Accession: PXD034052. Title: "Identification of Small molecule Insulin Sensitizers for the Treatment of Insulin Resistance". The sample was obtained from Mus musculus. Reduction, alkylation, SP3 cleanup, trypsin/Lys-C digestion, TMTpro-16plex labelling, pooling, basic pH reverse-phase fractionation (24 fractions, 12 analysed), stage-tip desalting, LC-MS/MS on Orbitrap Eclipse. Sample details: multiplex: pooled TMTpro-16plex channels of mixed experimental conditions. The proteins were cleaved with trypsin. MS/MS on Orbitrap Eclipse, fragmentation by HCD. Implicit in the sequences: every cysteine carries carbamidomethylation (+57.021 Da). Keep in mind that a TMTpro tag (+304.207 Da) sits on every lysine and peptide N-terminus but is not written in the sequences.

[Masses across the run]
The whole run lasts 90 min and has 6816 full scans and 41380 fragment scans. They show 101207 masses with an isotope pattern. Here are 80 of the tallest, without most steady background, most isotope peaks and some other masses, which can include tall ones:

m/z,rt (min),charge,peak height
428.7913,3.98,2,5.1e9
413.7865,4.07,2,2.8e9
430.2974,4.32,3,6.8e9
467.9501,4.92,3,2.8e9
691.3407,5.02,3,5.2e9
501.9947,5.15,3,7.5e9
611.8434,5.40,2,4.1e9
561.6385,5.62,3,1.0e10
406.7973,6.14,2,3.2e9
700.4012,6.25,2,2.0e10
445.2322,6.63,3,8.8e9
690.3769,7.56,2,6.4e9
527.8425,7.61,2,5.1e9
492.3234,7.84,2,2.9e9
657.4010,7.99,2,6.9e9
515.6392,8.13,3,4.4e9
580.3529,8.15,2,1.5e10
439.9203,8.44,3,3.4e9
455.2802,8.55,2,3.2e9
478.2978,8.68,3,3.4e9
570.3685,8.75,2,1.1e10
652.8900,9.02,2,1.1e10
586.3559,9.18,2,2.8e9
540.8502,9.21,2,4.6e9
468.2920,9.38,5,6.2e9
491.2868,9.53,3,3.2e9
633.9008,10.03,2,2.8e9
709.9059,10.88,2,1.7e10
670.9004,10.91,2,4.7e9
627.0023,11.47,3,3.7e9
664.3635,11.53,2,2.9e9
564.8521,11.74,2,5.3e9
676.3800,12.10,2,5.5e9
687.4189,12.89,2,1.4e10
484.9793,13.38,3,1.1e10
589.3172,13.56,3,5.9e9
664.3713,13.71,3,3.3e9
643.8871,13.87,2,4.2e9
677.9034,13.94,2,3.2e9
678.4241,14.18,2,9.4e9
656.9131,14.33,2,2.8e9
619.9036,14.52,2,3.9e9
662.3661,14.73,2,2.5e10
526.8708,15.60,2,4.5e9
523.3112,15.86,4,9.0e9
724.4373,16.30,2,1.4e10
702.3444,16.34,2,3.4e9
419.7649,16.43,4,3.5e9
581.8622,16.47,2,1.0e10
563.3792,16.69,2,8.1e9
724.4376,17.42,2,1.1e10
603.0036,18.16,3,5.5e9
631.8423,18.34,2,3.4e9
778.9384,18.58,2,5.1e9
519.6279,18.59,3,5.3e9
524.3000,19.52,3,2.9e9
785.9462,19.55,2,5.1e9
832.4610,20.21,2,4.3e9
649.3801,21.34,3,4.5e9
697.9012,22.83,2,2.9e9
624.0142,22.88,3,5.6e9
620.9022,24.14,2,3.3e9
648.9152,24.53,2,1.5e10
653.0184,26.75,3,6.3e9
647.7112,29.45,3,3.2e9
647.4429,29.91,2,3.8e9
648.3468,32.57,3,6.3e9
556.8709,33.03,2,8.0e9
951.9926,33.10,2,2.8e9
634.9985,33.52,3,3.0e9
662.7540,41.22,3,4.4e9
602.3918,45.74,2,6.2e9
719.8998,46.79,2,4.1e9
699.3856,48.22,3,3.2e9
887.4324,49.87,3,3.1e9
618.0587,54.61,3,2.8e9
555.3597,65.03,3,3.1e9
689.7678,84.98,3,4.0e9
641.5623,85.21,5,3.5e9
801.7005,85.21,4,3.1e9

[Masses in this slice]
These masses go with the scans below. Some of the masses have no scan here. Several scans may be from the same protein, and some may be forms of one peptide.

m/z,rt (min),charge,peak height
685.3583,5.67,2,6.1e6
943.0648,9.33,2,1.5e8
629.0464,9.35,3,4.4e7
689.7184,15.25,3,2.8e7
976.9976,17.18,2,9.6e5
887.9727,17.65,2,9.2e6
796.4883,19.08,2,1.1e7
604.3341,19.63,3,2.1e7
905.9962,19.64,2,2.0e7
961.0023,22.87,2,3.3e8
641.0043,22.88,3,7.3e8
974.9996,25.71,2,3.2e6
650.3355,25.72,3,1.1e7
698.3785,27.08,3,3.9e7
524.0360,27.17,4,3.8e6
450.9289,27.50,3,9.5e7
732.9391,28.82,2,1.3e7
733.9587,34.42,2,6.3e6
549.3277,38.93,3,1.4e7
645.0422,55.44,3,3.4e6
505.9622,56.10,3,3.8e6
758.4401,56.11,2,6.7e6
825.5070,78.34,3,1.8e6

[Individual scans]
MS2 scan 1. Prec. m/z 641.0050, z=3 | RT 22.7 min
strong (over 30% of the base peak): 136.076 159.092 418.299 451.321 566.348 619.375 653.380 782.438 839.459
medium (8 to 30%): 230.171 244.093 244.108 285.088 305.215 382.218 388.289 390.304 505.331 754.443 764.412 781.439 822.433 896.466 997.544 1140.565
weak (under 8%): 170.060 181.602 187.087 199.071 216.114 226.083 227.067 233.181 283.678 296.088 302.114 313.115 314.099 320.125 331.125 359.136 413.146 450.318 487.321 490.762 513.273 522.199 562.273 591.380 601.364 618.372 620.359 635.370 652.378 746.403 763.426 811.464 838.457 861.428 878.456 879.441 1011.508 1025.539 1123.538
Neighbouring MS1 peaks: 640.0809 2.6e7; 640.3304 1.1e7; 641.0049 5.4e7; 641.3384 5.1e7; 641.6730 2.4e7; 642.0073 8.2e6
Top candidate: ISNYGWDQSDK - almost certain, 99%
Source protein: Calcyclin-binding protein (Cacybp, Q9CXW3)
Peak labels: b5 839.459, imm(W) 159.092, b3 619.375, y3 653.380, y1 451.321, y2 566.348, b4 782.438, b1 418.299, imm(Y) 136.076, a4 754.443, y5 896.466, intact tag 305.215, y4 781.439, b2 505.331, b7 1140.565, int(GW) 244.108, a6 997.544, a1 390.304, b5-17 822.433, int(DQ) 244.093, y4-18(2+) 382.218, b6 1025.539, a3 591.380, b3-18 601.364, int(GW-28) 216.114, int(WD) 302.114, y3-18 635.370, y4-18 763.426, y5-18 878.456, int(GWD) 359.136, b2-18 487.321, int(YGWD) 522.199, a5 811.464, y5-17 879.441, y2(2+) 283.678, b7-17 1123.538, int(DQS) 331.125, int(DQS-18) 313.115

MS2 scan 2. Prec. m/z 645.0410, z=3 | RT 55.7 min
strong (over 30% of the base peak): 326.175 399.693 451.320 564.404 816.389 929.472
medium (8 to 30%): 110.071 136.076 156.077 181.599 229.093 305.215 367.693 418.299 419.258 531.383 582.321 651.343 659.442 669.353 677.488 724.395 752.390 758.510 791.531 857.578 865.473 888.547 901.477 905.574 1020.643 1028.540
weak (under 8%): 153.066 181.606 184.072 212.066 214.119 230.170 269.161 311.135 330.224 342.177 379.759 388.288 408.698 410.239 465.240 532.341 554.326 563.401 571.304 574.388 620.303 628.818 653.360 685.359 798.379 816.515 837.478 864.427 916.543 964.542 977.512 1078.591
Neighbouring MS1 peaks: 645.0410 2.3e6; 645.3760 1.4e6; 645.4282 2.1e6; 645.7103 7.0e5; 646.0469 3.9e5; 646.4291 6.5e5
Top candidate: NYSM[+15.9949]IVNNLLK - almost certain, 99%
Source protein: Calcyclin-binding protein (Cacybp, Q9CXW3)
Peak labels: y1 451.320, b4 816.389, y2 564.404, b5 929.472, b3-18 651.343, b2 582.321, b3 669.353, b4-64 752.390, y5 905.574, b1 419.258, b6 1028.540, y3 677.488, b5-64 865.473, intact tag 305.215, a5 901.477, imm(Y) 136.076, y4 791.531, y5-17 888.547, int(NN) 229.093, b4-18 798.379, int(NNL) 342.177, b6-64 964.542, a2 554.326, b7-64 1078.591, int(VN) 214.119

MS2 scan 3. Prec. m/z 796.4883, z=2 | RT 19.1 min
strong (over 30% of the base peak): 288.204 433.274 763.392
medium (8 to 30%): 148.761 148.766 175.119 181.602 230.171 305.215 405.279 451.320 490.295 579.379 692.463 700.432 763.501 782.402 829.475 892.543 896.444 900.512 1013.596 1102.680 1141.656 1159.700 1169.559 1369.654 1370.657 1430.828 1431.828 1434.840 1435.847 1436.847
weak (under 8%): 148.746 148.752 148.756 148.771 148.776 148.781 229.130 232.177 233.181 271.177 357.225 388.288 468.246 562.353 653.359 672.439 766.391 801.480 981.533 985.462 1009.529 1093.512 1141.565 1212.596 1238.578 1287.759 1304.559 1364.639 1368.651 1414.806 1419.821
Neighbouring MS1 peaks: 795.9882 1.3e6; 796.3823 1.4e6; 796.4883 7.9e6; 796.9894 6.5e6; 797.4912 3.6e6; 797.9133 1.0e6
Top candidate: QGPIEAIQK - almost certain, 99%
Source protein: Mitogen-activated protein kinase kinase kinase 4 (Map3k4, O08648)
Peak labels: b1 433.274, y1 451.320, b6 900.512, b5 829.475, b7 1013.596, y2 579.379, y8 1159.700, b2 490.295, intact tag 305.215, y4 763.501, b4 700.432, y3 692.463, a1 405.279, b8 1141.656, y5 892.543, y7 1102.680, a4 672.439, y2-17 562.353, a5 801.480

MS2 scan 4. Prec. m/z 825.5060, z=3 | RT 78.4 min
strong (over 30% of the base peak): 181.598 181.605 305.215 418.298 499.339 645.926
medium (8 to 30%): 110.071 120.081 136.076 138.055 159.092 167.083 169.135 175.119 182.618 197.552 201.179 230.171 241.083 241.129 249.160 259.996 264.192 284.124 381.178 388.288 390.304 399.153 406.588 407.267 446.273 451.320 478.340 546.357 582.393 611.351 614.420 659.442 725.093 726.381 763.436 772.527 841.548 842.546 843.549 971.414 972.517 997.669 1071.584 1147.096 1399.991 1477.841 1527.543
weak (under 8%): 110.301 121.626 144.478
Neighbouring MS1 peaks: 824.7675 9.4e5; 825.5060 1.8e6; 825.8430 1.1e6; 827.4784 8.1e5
Top candidate: LFKPPVLVFVDCK - almost certain, 99%
Source protein: Probable ATP-dependent RNA helicase DDX59 (Ddx59, Q9DBN9)
Peak labels: b1 418.298, intact tag 305.215, b6(2+) 645.926, b3(2+) 499.339, y1 451.320, y2 611.351, a1 390.304, y3 726.381, int(PPVL) 407.267, imm(F) 120.081, y10 1477.841, y5 972.517, y6 1071.584, b3 997.669

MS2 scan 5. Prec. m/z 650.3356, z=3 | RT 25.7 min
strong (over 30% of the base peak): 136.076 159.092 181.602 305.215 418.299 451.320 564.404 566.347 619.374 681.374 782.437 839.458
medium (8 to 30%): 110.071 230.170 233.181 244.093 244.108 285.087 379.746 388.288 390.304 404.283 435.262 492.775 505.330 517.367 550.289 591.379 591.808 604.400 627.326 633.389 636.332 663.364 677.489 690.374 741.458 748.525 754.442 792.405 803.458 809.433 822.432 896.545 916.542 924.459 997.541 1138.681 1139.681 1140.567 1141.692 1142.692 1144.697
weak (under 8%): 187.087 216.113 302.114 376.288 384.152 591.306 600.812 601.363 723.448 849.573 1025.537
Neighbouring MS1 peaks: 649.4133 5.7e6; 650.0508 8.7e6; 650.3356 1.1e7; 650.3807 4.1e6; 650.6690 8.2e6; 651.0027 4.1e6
Relative to scan 1, this peptide measures about 27.99 Da heavier. Recurring here: scan 1's b2, b3, b4, b5, b6, b7, y1 and y2. Moved by the same mass: scan 1's y3 to 681.374, y4 to 809.433, y5 to 924.459.
Top candidate: ISNYGWDQS[+27.9949]DK - highly likely, 90%
Source protein: Calcyclin-binding protein (Cacybp, Q9CXW3)
Peak labels: b5 839.458, imm(W) 159.092, y1 451.320, b3 619.374, y3 681.374, b1 418.299, b4 782.437, imm(Y) 136.076, intact tag 305.215, y2 566.347, y5 924.459, y4-17 792.405, a4 754.442, b2 505.330, y4 809.433, int(GW) 244.108, y3-18 663.364, a6 997.541, a1 390.304, b5-17 822.432, a3 591.379, b7 1140.567, int(DQ) 244.093, b6 1025.537, int(GW-28) 216.113, b3-18 601.363, int(WD) 302.114

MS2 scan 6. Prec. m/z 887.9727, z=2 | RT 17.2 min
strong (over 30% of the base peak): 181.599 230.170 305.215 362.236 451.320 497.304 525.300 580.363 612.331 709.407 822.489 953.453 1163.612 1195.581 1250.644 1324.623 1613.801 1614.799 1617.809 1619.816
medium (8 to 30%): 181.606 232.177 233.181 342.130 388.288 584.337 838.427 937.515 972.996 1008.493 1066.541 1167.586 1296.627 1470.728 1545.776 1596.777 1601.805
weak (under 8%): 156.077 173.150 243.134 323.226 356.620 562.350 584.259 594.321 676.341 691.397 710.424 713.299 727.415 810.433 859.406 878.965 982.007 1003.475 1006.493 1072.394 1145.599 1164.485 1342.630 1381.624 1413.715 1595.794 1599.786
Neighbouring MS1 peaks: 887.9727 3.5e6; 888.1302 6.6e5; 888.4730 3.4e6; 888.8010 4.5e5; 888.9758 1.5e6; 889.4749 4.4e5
Top candidate: GYSPEDLEEK - almost certain, 99%
Source protein: Gem-associated protein 6 (Gemin6, Q9CX53)
Peak labels: b6 953.453, y7 1163.612, b3 612.331, y4 822.489, b2 525.300, b1 362.236, y1 451.320, y2 580.363, b8 1195.581, y3 709.407, b9 1324.623, intact tag 305.215, y8 1250.644, a2 497.304, b7 1066.541, y5 937.515, b5 838.427, a3 584.337, int(PED) 342.130, a8 1167.586, a9 1296.627, y7-18 1145.599, y2-18 562.350, y3-18 691.397, precursor-18(2+) 878.965, a5 810.433, int(LE) 243.134, b3-18 594.321, int(PEDLE) 584.259, y9 1413.715, int(PEDLEE) 713.299

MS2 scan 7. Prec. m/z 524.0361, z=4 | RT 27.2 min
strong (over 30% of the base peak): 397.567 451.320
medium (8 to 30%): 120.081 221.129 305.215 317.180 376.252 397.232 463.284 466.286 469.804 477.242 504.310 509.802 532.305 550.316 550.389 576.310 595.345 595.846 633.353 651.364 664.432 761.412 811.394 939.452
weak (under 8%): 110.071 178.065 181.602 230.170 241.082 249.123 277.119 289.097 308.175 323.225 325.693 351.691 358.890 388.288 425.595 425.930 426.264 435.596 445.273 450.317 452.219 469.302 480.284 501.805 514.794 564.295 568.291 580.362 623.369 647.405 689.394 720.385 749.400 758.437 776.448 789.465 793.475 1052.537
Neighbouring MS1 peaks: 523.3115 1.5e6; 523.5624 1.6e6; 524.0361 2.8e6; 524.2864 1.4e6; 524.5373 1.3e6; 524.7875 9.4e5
Top candidate: ASSTCQLTFENVK - almost certain, 99%
Source protein: Short/branched chain specific acyl-CoA dehydrogenase, mitochondrial (Acadsb, Q9DBL1)
Peak labels: y1 451.320, b4-18 633.353, b4 651.364, b1 376.252, imm(F) 120.081, b3 550.316, b3-18 532.305, y2 550.389, b2 463.284, b6 939.452, intact tag 305.215, b5 811.394, int(TF-28) 221.129, y3 664.432, int(CQ) 289.097, int(TF) 249.123, y4-17 776.448, int(FE) 277.119, y3-17 647.405, b7 1052.537, a4 623.369, b2-18 445.273, y4 793.475

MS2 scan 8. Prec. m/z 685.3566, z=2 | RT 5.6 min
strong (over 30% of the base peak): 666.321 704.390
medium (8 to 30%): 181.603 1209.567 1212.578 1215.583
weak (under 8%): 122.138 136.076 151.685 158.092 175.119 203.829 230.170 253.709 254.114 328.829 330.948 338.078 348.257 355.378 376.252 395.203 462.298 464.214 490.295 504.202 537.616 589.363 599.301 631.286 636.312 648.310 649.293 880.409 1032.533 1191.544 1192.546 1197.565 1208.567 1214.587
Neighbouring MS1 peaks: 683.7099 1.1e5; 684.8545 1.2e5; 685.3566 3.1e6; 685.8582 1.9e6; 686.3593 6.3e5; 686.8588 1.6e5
Top candidate: ANVDPSSGYR - almost certain, 99%
Source protein: Short/branched chain specific acyl-CoA dehydrogenase, mitochondrial (Acadsb, Q9DBL1)
Peak labels: y6 666.321, b4 704.390, y6-17 649.293, y6-18 648.310, b2 490.295, b1 376.252, b3 589.363, y1 175.119, imm(Y) 136.076, a1 348.257, y8 880.409, b8 1032.533, y1-17 158.092, y3 395.203, a2 462.298

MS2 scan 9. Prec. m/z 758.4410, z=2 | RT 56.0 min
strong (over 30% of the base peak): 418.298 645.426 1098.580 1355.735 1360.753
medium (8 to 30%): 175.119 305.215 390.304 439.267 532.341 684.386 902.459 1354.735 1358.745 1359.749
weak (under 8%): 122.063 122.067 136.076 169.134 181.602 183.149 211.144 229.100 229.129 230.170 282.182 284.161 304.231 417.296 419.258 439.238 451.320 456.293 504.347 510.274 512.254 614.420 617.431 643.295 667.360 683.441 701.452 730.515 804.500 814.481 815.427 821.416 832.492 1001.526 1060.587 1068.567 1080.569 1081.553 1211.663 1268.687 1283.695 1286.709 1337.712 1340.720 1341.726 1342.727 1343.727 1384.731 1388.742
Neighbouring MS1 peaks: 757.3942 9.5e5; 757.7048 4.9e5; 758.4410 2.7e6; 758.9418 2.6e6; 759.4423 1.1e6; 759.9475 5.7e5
Top candidate: LPVSMPMPIAR - almost certain, 99%
Source protein: Mitogen-activated protein kinase kinase kinase 4 (Map3k4, O08648)
Peak labels: y10 1098.580, b1 418.298, a1 390.304, intact tag 305.215, y8 902.459, y4-17 439.267, y6 684.386, y1 175.119, b5 832.492, b4 701.452, y10-17 1081.553, b3 614.420, y6-17 667.360, b7 1060.587, int(PI-28) 183.149, y7 815.427, int(PIA) 282.182, y4 456.293, y2-17 229.129, y9 1001.526, int(PVS) 284.161, int(MP) 229.100, int(PI) 211.144, b5-18 814.481, int(PVSMP) 512.254, b4-18 683.441, int(PMPI) 439.238, y10-18 1080.569, int(PMPIA) 510.274, int(PVSMPM) 643.295, a5 804.500

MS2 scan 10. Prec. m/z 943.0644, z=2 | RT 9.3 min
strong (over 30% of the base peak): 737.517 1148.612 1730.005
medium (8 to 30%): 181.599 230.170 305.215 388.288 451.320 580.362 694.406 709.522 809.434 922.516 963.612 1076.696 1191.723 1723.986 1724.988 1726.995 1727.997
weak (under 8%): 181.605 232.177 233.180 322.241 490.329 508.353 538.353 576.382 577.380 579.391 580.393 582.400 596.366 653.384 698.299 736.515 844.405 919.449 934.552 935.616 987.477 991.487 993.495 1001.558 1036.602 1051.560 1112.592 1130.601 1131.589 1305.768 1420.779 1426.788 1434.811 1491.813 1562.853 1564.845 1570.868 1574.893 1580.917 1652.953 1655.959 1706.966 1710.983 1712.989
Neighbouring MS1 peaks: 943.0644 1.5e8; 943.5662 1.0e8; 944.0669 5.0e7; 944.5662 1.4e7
Top candidate: KPELDNEK - almost certain, 99%
Source protein: Calcyclin-binding protein (Cacybp, Q9CXW3)
Peak labels: b1 737.517, y7 1148.612, a1 709.522, y3 694.406, intact tag 305.215, y1 451.320, b5 1191.723, b3 963.612, y5 922.516, b4 1076.696, y4 809.434, y2 580.362, y7-18 1130.601, b6 1305.768, precursor-17(2+) 934.552, b7 1434.811, y7-17 1131.589, b5(2+) 596.366, y6 1051.560, a3 935.616, int(PELDNE) 698.299, b6(2+) 653.384

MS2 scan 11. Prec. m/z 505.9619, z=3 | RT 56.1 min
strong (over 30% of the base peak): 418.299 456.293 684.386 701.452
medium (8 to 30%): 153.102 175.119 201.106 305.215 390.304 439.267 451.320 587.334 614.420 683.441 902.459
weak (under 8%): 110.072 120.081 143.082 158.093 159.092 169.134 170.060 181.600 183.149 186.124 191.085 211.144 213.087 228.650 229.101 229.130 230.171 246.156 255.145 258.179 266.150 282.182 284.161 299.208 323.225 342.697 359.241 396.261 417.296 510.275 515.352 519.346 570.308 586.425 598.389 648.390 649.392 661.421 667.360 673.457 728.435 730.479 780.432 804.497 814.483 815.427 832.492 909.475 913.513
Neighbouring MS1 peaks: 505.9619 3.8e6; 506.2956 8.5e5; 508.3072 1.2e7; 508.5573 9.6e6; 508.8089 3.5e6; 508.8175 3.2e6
The same neutral mass as scan 9, in a different charge state and at about the same time. The peaks in common include scan 9's b3, b4, b5, y1, y4, y6, y7 and y8.
Top candidate: LPVSMPMPIAR - almost certain, 99%
Source protein: Mitogen-activated protein kinase kinase kinase 4 (Map3k4, O08648)
Peak labels: b1 418.299, y6 684.386, y4 456.293, b4 701.452, b4-18 683.441, b3 614.420, y8 902.459, int(MP-28) 201.106, a1 390.304, y4-17 439.267, y5 587.334, intact tag 305.215, y1 175.119, int(MP) 229.101, int(PVS-18) 266.150, int(PI-28) 183.149, y4(2+) 228.650, y7 815.427, b5 832.492, a3 586.425, int(PIA) 282.182, int(PI) 211.144, y6-17 667.360, y2-17 229.130, b5-18 814.483, b2 515.352, a4 673.457, y2 246.156, y6(2+) 342.697, y3 359.241, a5 804.497, int(PVS) 284.161, y1-17 158.093, y5-17 570.308, int(PMPIA) 510.275

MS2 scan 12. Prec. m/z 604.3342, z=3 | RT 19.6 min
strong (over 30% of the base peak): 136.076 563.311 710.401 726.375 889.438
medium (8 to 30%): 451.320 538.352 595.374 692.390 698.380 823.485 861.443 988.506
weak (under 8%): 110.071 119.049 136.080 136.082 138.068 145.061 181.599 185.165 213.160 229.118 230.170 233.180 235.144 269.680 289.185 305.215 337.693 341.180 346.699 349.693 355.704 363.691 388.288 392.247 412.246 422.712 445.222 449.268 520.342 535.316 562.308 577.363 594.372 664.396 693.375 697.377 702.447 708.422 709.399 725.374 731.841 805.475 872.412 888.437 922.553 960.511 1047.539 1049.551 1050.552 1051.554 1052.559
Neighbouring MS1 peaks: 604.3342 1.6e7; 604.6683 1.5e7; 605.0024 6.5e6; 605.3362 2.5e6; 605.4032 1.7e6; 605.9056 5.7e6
Top candidate: SGNYYVLN[+0.9840]GSK - almost certain, 99%
Source protein: Short/branched chain specific acyl-CoA dehydrogenase, mitochondrial (Acadsb, Q9DBL1)
Peak labels: b4 726.375, imm(Y) 136.076, b5 889.438, b3 563.311, y4 710.401, a4 698.380, y3 595.374, y5 823.485, b6 988.506, y1 451.320, a5 861.443, y2 538.352, y4-18 692.390, y5-18 805.475, intact tag 305.215, b2 449.268, a6 960.511, b1 392.247, y3-18 577.363, y6 922.553, int(VL-28) 185.165, y4-17 693.375, a3 535.316, y5(2+) 412.246, y4-18(2+) 346.699, b5-17 872.412, y3-18(2+) 289.185, y2-18 520.342, int(GS) 145.061, y2(2+) 269.680, y4(2+) 355.704, int(VL) 213.160, int(LN[+0.9840]) 229.118

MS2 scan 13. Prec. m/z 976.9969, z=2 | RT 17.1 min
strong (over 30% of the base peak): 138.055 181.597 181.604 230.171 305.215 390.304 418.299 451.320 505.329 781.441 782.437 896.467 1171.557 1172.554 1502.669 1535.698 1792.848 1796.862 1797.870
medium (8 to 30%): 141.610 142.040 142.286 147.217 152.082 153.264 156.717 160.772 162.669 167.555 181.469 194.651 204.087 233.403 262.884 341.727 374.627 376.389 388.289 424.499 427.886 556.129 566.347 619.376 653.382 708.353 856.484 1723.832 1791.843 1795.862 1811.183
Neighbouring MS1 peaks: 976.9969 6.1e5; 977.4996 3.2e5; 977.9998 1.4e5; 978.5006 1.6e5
Against scan 1, the neutral mass is about 31.99 Da heavier. The peaks in common include that scan's b2, b3, b4, y1, y2, y3, y4 and y5. Moved by the same mass: that scan's b7 to 1172.554.
Top candidate: ISNYGW[+31.9898]DQSDK - highly likely, 90%
Source protein: Calcyclin-binding protein (Cacybp, Q9CXW3)
Peak labels: b1 418.299, y1 451.320, y10 1535.698, b7 1172.554, intact tag 305.215, a1 390.304, b4 782.437, y7 1171.557, b10 1502.669, y5 896.467, b2 505.329, y4 781.441, b3 619.376, y3 653.382, y2 566.347

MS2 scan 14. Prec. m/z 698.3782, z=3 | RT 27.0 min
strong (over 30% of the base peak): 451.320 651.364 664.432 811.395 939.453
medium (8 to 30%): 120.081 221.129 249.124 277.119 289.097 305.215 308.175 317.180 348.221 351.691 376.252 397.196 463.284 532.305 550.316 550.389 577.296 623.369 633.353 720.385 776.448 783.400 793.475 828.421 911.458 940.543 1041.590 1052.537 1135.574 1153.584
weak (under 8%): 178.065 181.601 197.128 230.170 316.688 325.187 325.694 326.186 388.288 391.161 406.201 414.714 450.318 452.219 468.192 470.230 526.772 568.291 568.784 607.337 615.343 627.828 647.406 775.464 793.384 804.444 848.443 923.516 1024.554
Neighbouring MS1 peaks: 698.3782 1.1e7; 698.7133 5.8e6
Same neutral mass as scan 7, at another charge and at about the same time. Recurring here: that scan's b4, b5, b6, b7, y1, y2, y3 and y4.
Top candidate: ASSTCQLTFENVK - almost certain, 99%
Source protein: Short/branched chain specific acyl-CoA dehydrogenase, mitochondrial (Acadsb, Q9DBL1)
Peak labels: y1 451.320, b6 939.453, b4 651.364, b5 811.395, y3 664.432, b4-18 633.353, y2 550.389, y4 793.475, b3 550.316, y5 940.543, imm(F) 120.081, b7 1052.537, b2 463.284, int(CQ) 289.097, y6 1041.590, b1 376.252, b8-18 1135.574, int(TF-28) 221.129, b3-18 532.305, int(TF) 249.124, a5 783.400, a6 911.458, y4-17 776.448, intact tag 305.215, int(FE) 277.119, a4 623.369, b8 1153.584, y3-17 647.406, b5-18 793.384, y4-18 775.464, y5-17 923.516, int(FEN) 391.161

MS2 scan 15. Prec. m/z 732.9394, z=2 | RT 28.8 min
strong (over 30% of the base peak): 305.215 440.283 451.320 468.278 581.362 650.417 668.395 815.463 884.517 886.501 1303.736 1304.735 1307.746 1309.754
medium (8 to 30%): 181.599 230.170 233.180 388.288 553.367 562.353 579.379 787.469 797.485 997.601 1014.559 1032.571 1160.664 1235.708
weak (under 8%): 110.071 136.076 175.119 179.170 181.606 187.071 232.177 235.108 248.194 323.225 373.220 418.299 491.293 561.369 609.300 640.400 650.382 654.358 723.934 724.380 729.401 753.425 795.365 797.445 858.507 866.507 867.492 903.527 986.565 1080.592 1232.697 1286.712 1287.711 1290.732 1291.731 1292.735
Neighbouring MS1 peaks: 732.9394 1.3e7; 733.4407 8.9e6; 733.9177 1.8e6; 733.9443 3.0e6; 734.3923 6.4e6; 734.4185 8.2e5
Top candidate: YISFAQK - almost certain, 99%
Source protein: Mitogen-activated protein kinase kinase kinase 4 (Map3k4, O08648)
Peak labels: b1 468.278, y5 884.517, y1 451.320, b5 886.501, b2 581.362, b3 668.395, a1 440.283, y3 650.417, intact tag 305.215, b4 815.463, y2 579.379, y6 997.601, b6 1014.559, y4 797.485, a4 787.469, a2 553.367, y2-17 562.353, b4-18 797.445, b3-18 650.382, a6 986.565, a3 640.400, a5 858.507, y2-18 561.369, imm(Y) 136.076, y5-18 866.507, precursor-18(2+) 723.934, y5-17 867.492, int(SF) 235.108

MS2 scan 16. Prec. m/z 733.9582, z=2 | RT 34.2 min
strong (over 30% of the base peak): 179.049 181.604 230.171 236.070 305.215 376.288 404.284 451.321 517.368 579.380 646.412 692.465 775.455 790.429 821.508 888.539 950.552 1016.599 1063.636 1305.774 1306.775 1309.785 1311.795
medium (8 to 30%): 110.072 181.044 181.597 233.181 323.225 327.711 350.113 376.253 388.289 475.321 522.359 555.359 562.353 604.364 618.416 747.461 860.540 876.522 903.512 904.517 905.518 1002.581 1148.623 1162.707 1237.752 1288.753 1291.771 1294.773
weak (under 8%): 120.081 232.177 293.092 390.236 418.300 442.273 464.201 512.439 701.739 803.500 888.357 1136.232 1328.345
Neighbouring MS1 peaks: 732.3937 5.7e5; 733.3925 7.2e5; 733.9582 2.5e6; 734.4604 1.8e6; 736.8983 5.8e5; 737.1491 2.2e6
Top candidate: VLEELQK - almost certain, 98%
Source protein: Calcyclin-binding protein (Cacybp, Q9CXW3) (or a close relative)
Peak labels: b1 404.284, y1 451.321, b4 775.455, y6 1063.636, intact tag 305.215, y2 579.380, b5 888.539, b3 646.412, b2 517.368, a1 376.288, b6 1016.599, y3 692.465, y5 950.552, y4 821.508, y2-17 562.353, a4 747.461, a5 860.540, a3 618.416, y4-18 803.500

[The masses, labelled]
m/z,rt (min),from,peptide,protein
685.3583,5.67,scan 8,ANVDPSSGYR,Acadsb
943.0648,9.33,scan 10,KPELDNEK,Cacybp
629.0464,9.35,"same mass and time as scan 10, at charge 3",KPELDNEK,Cacybp
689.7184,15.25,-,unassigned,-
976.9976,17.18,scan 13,ISNYGW[+31.9898]DQSDK,Cacybp
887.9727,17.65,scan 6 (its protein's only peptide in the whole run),GYSPEDLEEK,Gemin6 (rests on one peptide)
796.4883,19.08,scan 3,QGPIEAIQK,Map3k4
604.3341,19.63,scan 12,SGNYYVLN[+0.9840]GSK,Acadsb
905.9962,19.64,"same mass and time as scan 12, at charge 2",SGNYYVLN[+0.9840]GSK,Acadsb
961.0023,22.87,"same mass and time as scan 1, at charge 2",ISNYGWDQSDK,Cacybp
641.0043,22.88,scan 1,ISNYGWDQSDK,Cacybp
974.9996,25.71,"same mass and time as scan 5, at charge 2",ISNYGWDQS[+27.9949]DK,Cacybp
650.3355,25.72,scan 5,ISNYGWDQS[+27.9949]DK,Cacybp
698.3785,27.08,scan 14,ASSTCQLTFENVK,Acadsb
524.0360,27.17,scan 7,ASSTCQLTFENVK,Acadsb
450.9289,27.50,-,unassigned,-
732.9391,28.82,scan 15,YISFAQK,Map3k4
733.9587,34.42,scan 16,VLEELQK,Cacybp (or a close relative)
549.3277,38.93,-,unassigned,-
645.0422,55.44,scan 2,NYSM[+15.9949]IVNNLLK,Cacybp
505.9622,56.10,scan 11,LPVSMPMPIAR,Map3k4
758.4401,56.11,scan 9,LPVSMPMPIAR,Map3k4
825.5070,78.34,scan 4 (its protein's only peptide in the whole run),LFKPPVLVFVDCK,Ddx59 (rests on one peptide)

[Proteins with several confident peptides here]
- Scans 1, 2, 5, 10, 13 and 16: 4 peptides of Calcyclin-binding protein (Cacybp, Q9CXW3). These scans cover residues 4-10, 53-60, 76-86 and 125-135 of its 229 residues. 1 of the peptides could also come from a close relative.
- Scans 3, 9, 11 and 15: 3 peptides of Mitogen-activated protein kinase kinase kinase 4 (Map3k4, O08648). These scans cover residues 191-201, 1057-1063 and 1280-1288 of its 1597 residues.
- Scans 7, 8, 12 and 14: 3 peptides of Short/branched chain specific acyl-CoA dehydrogenase, mitochondrial (Acadsb, Q9DBL1). These scans cover residues 195-205, 221-230 and 257-269 of its 432 residues.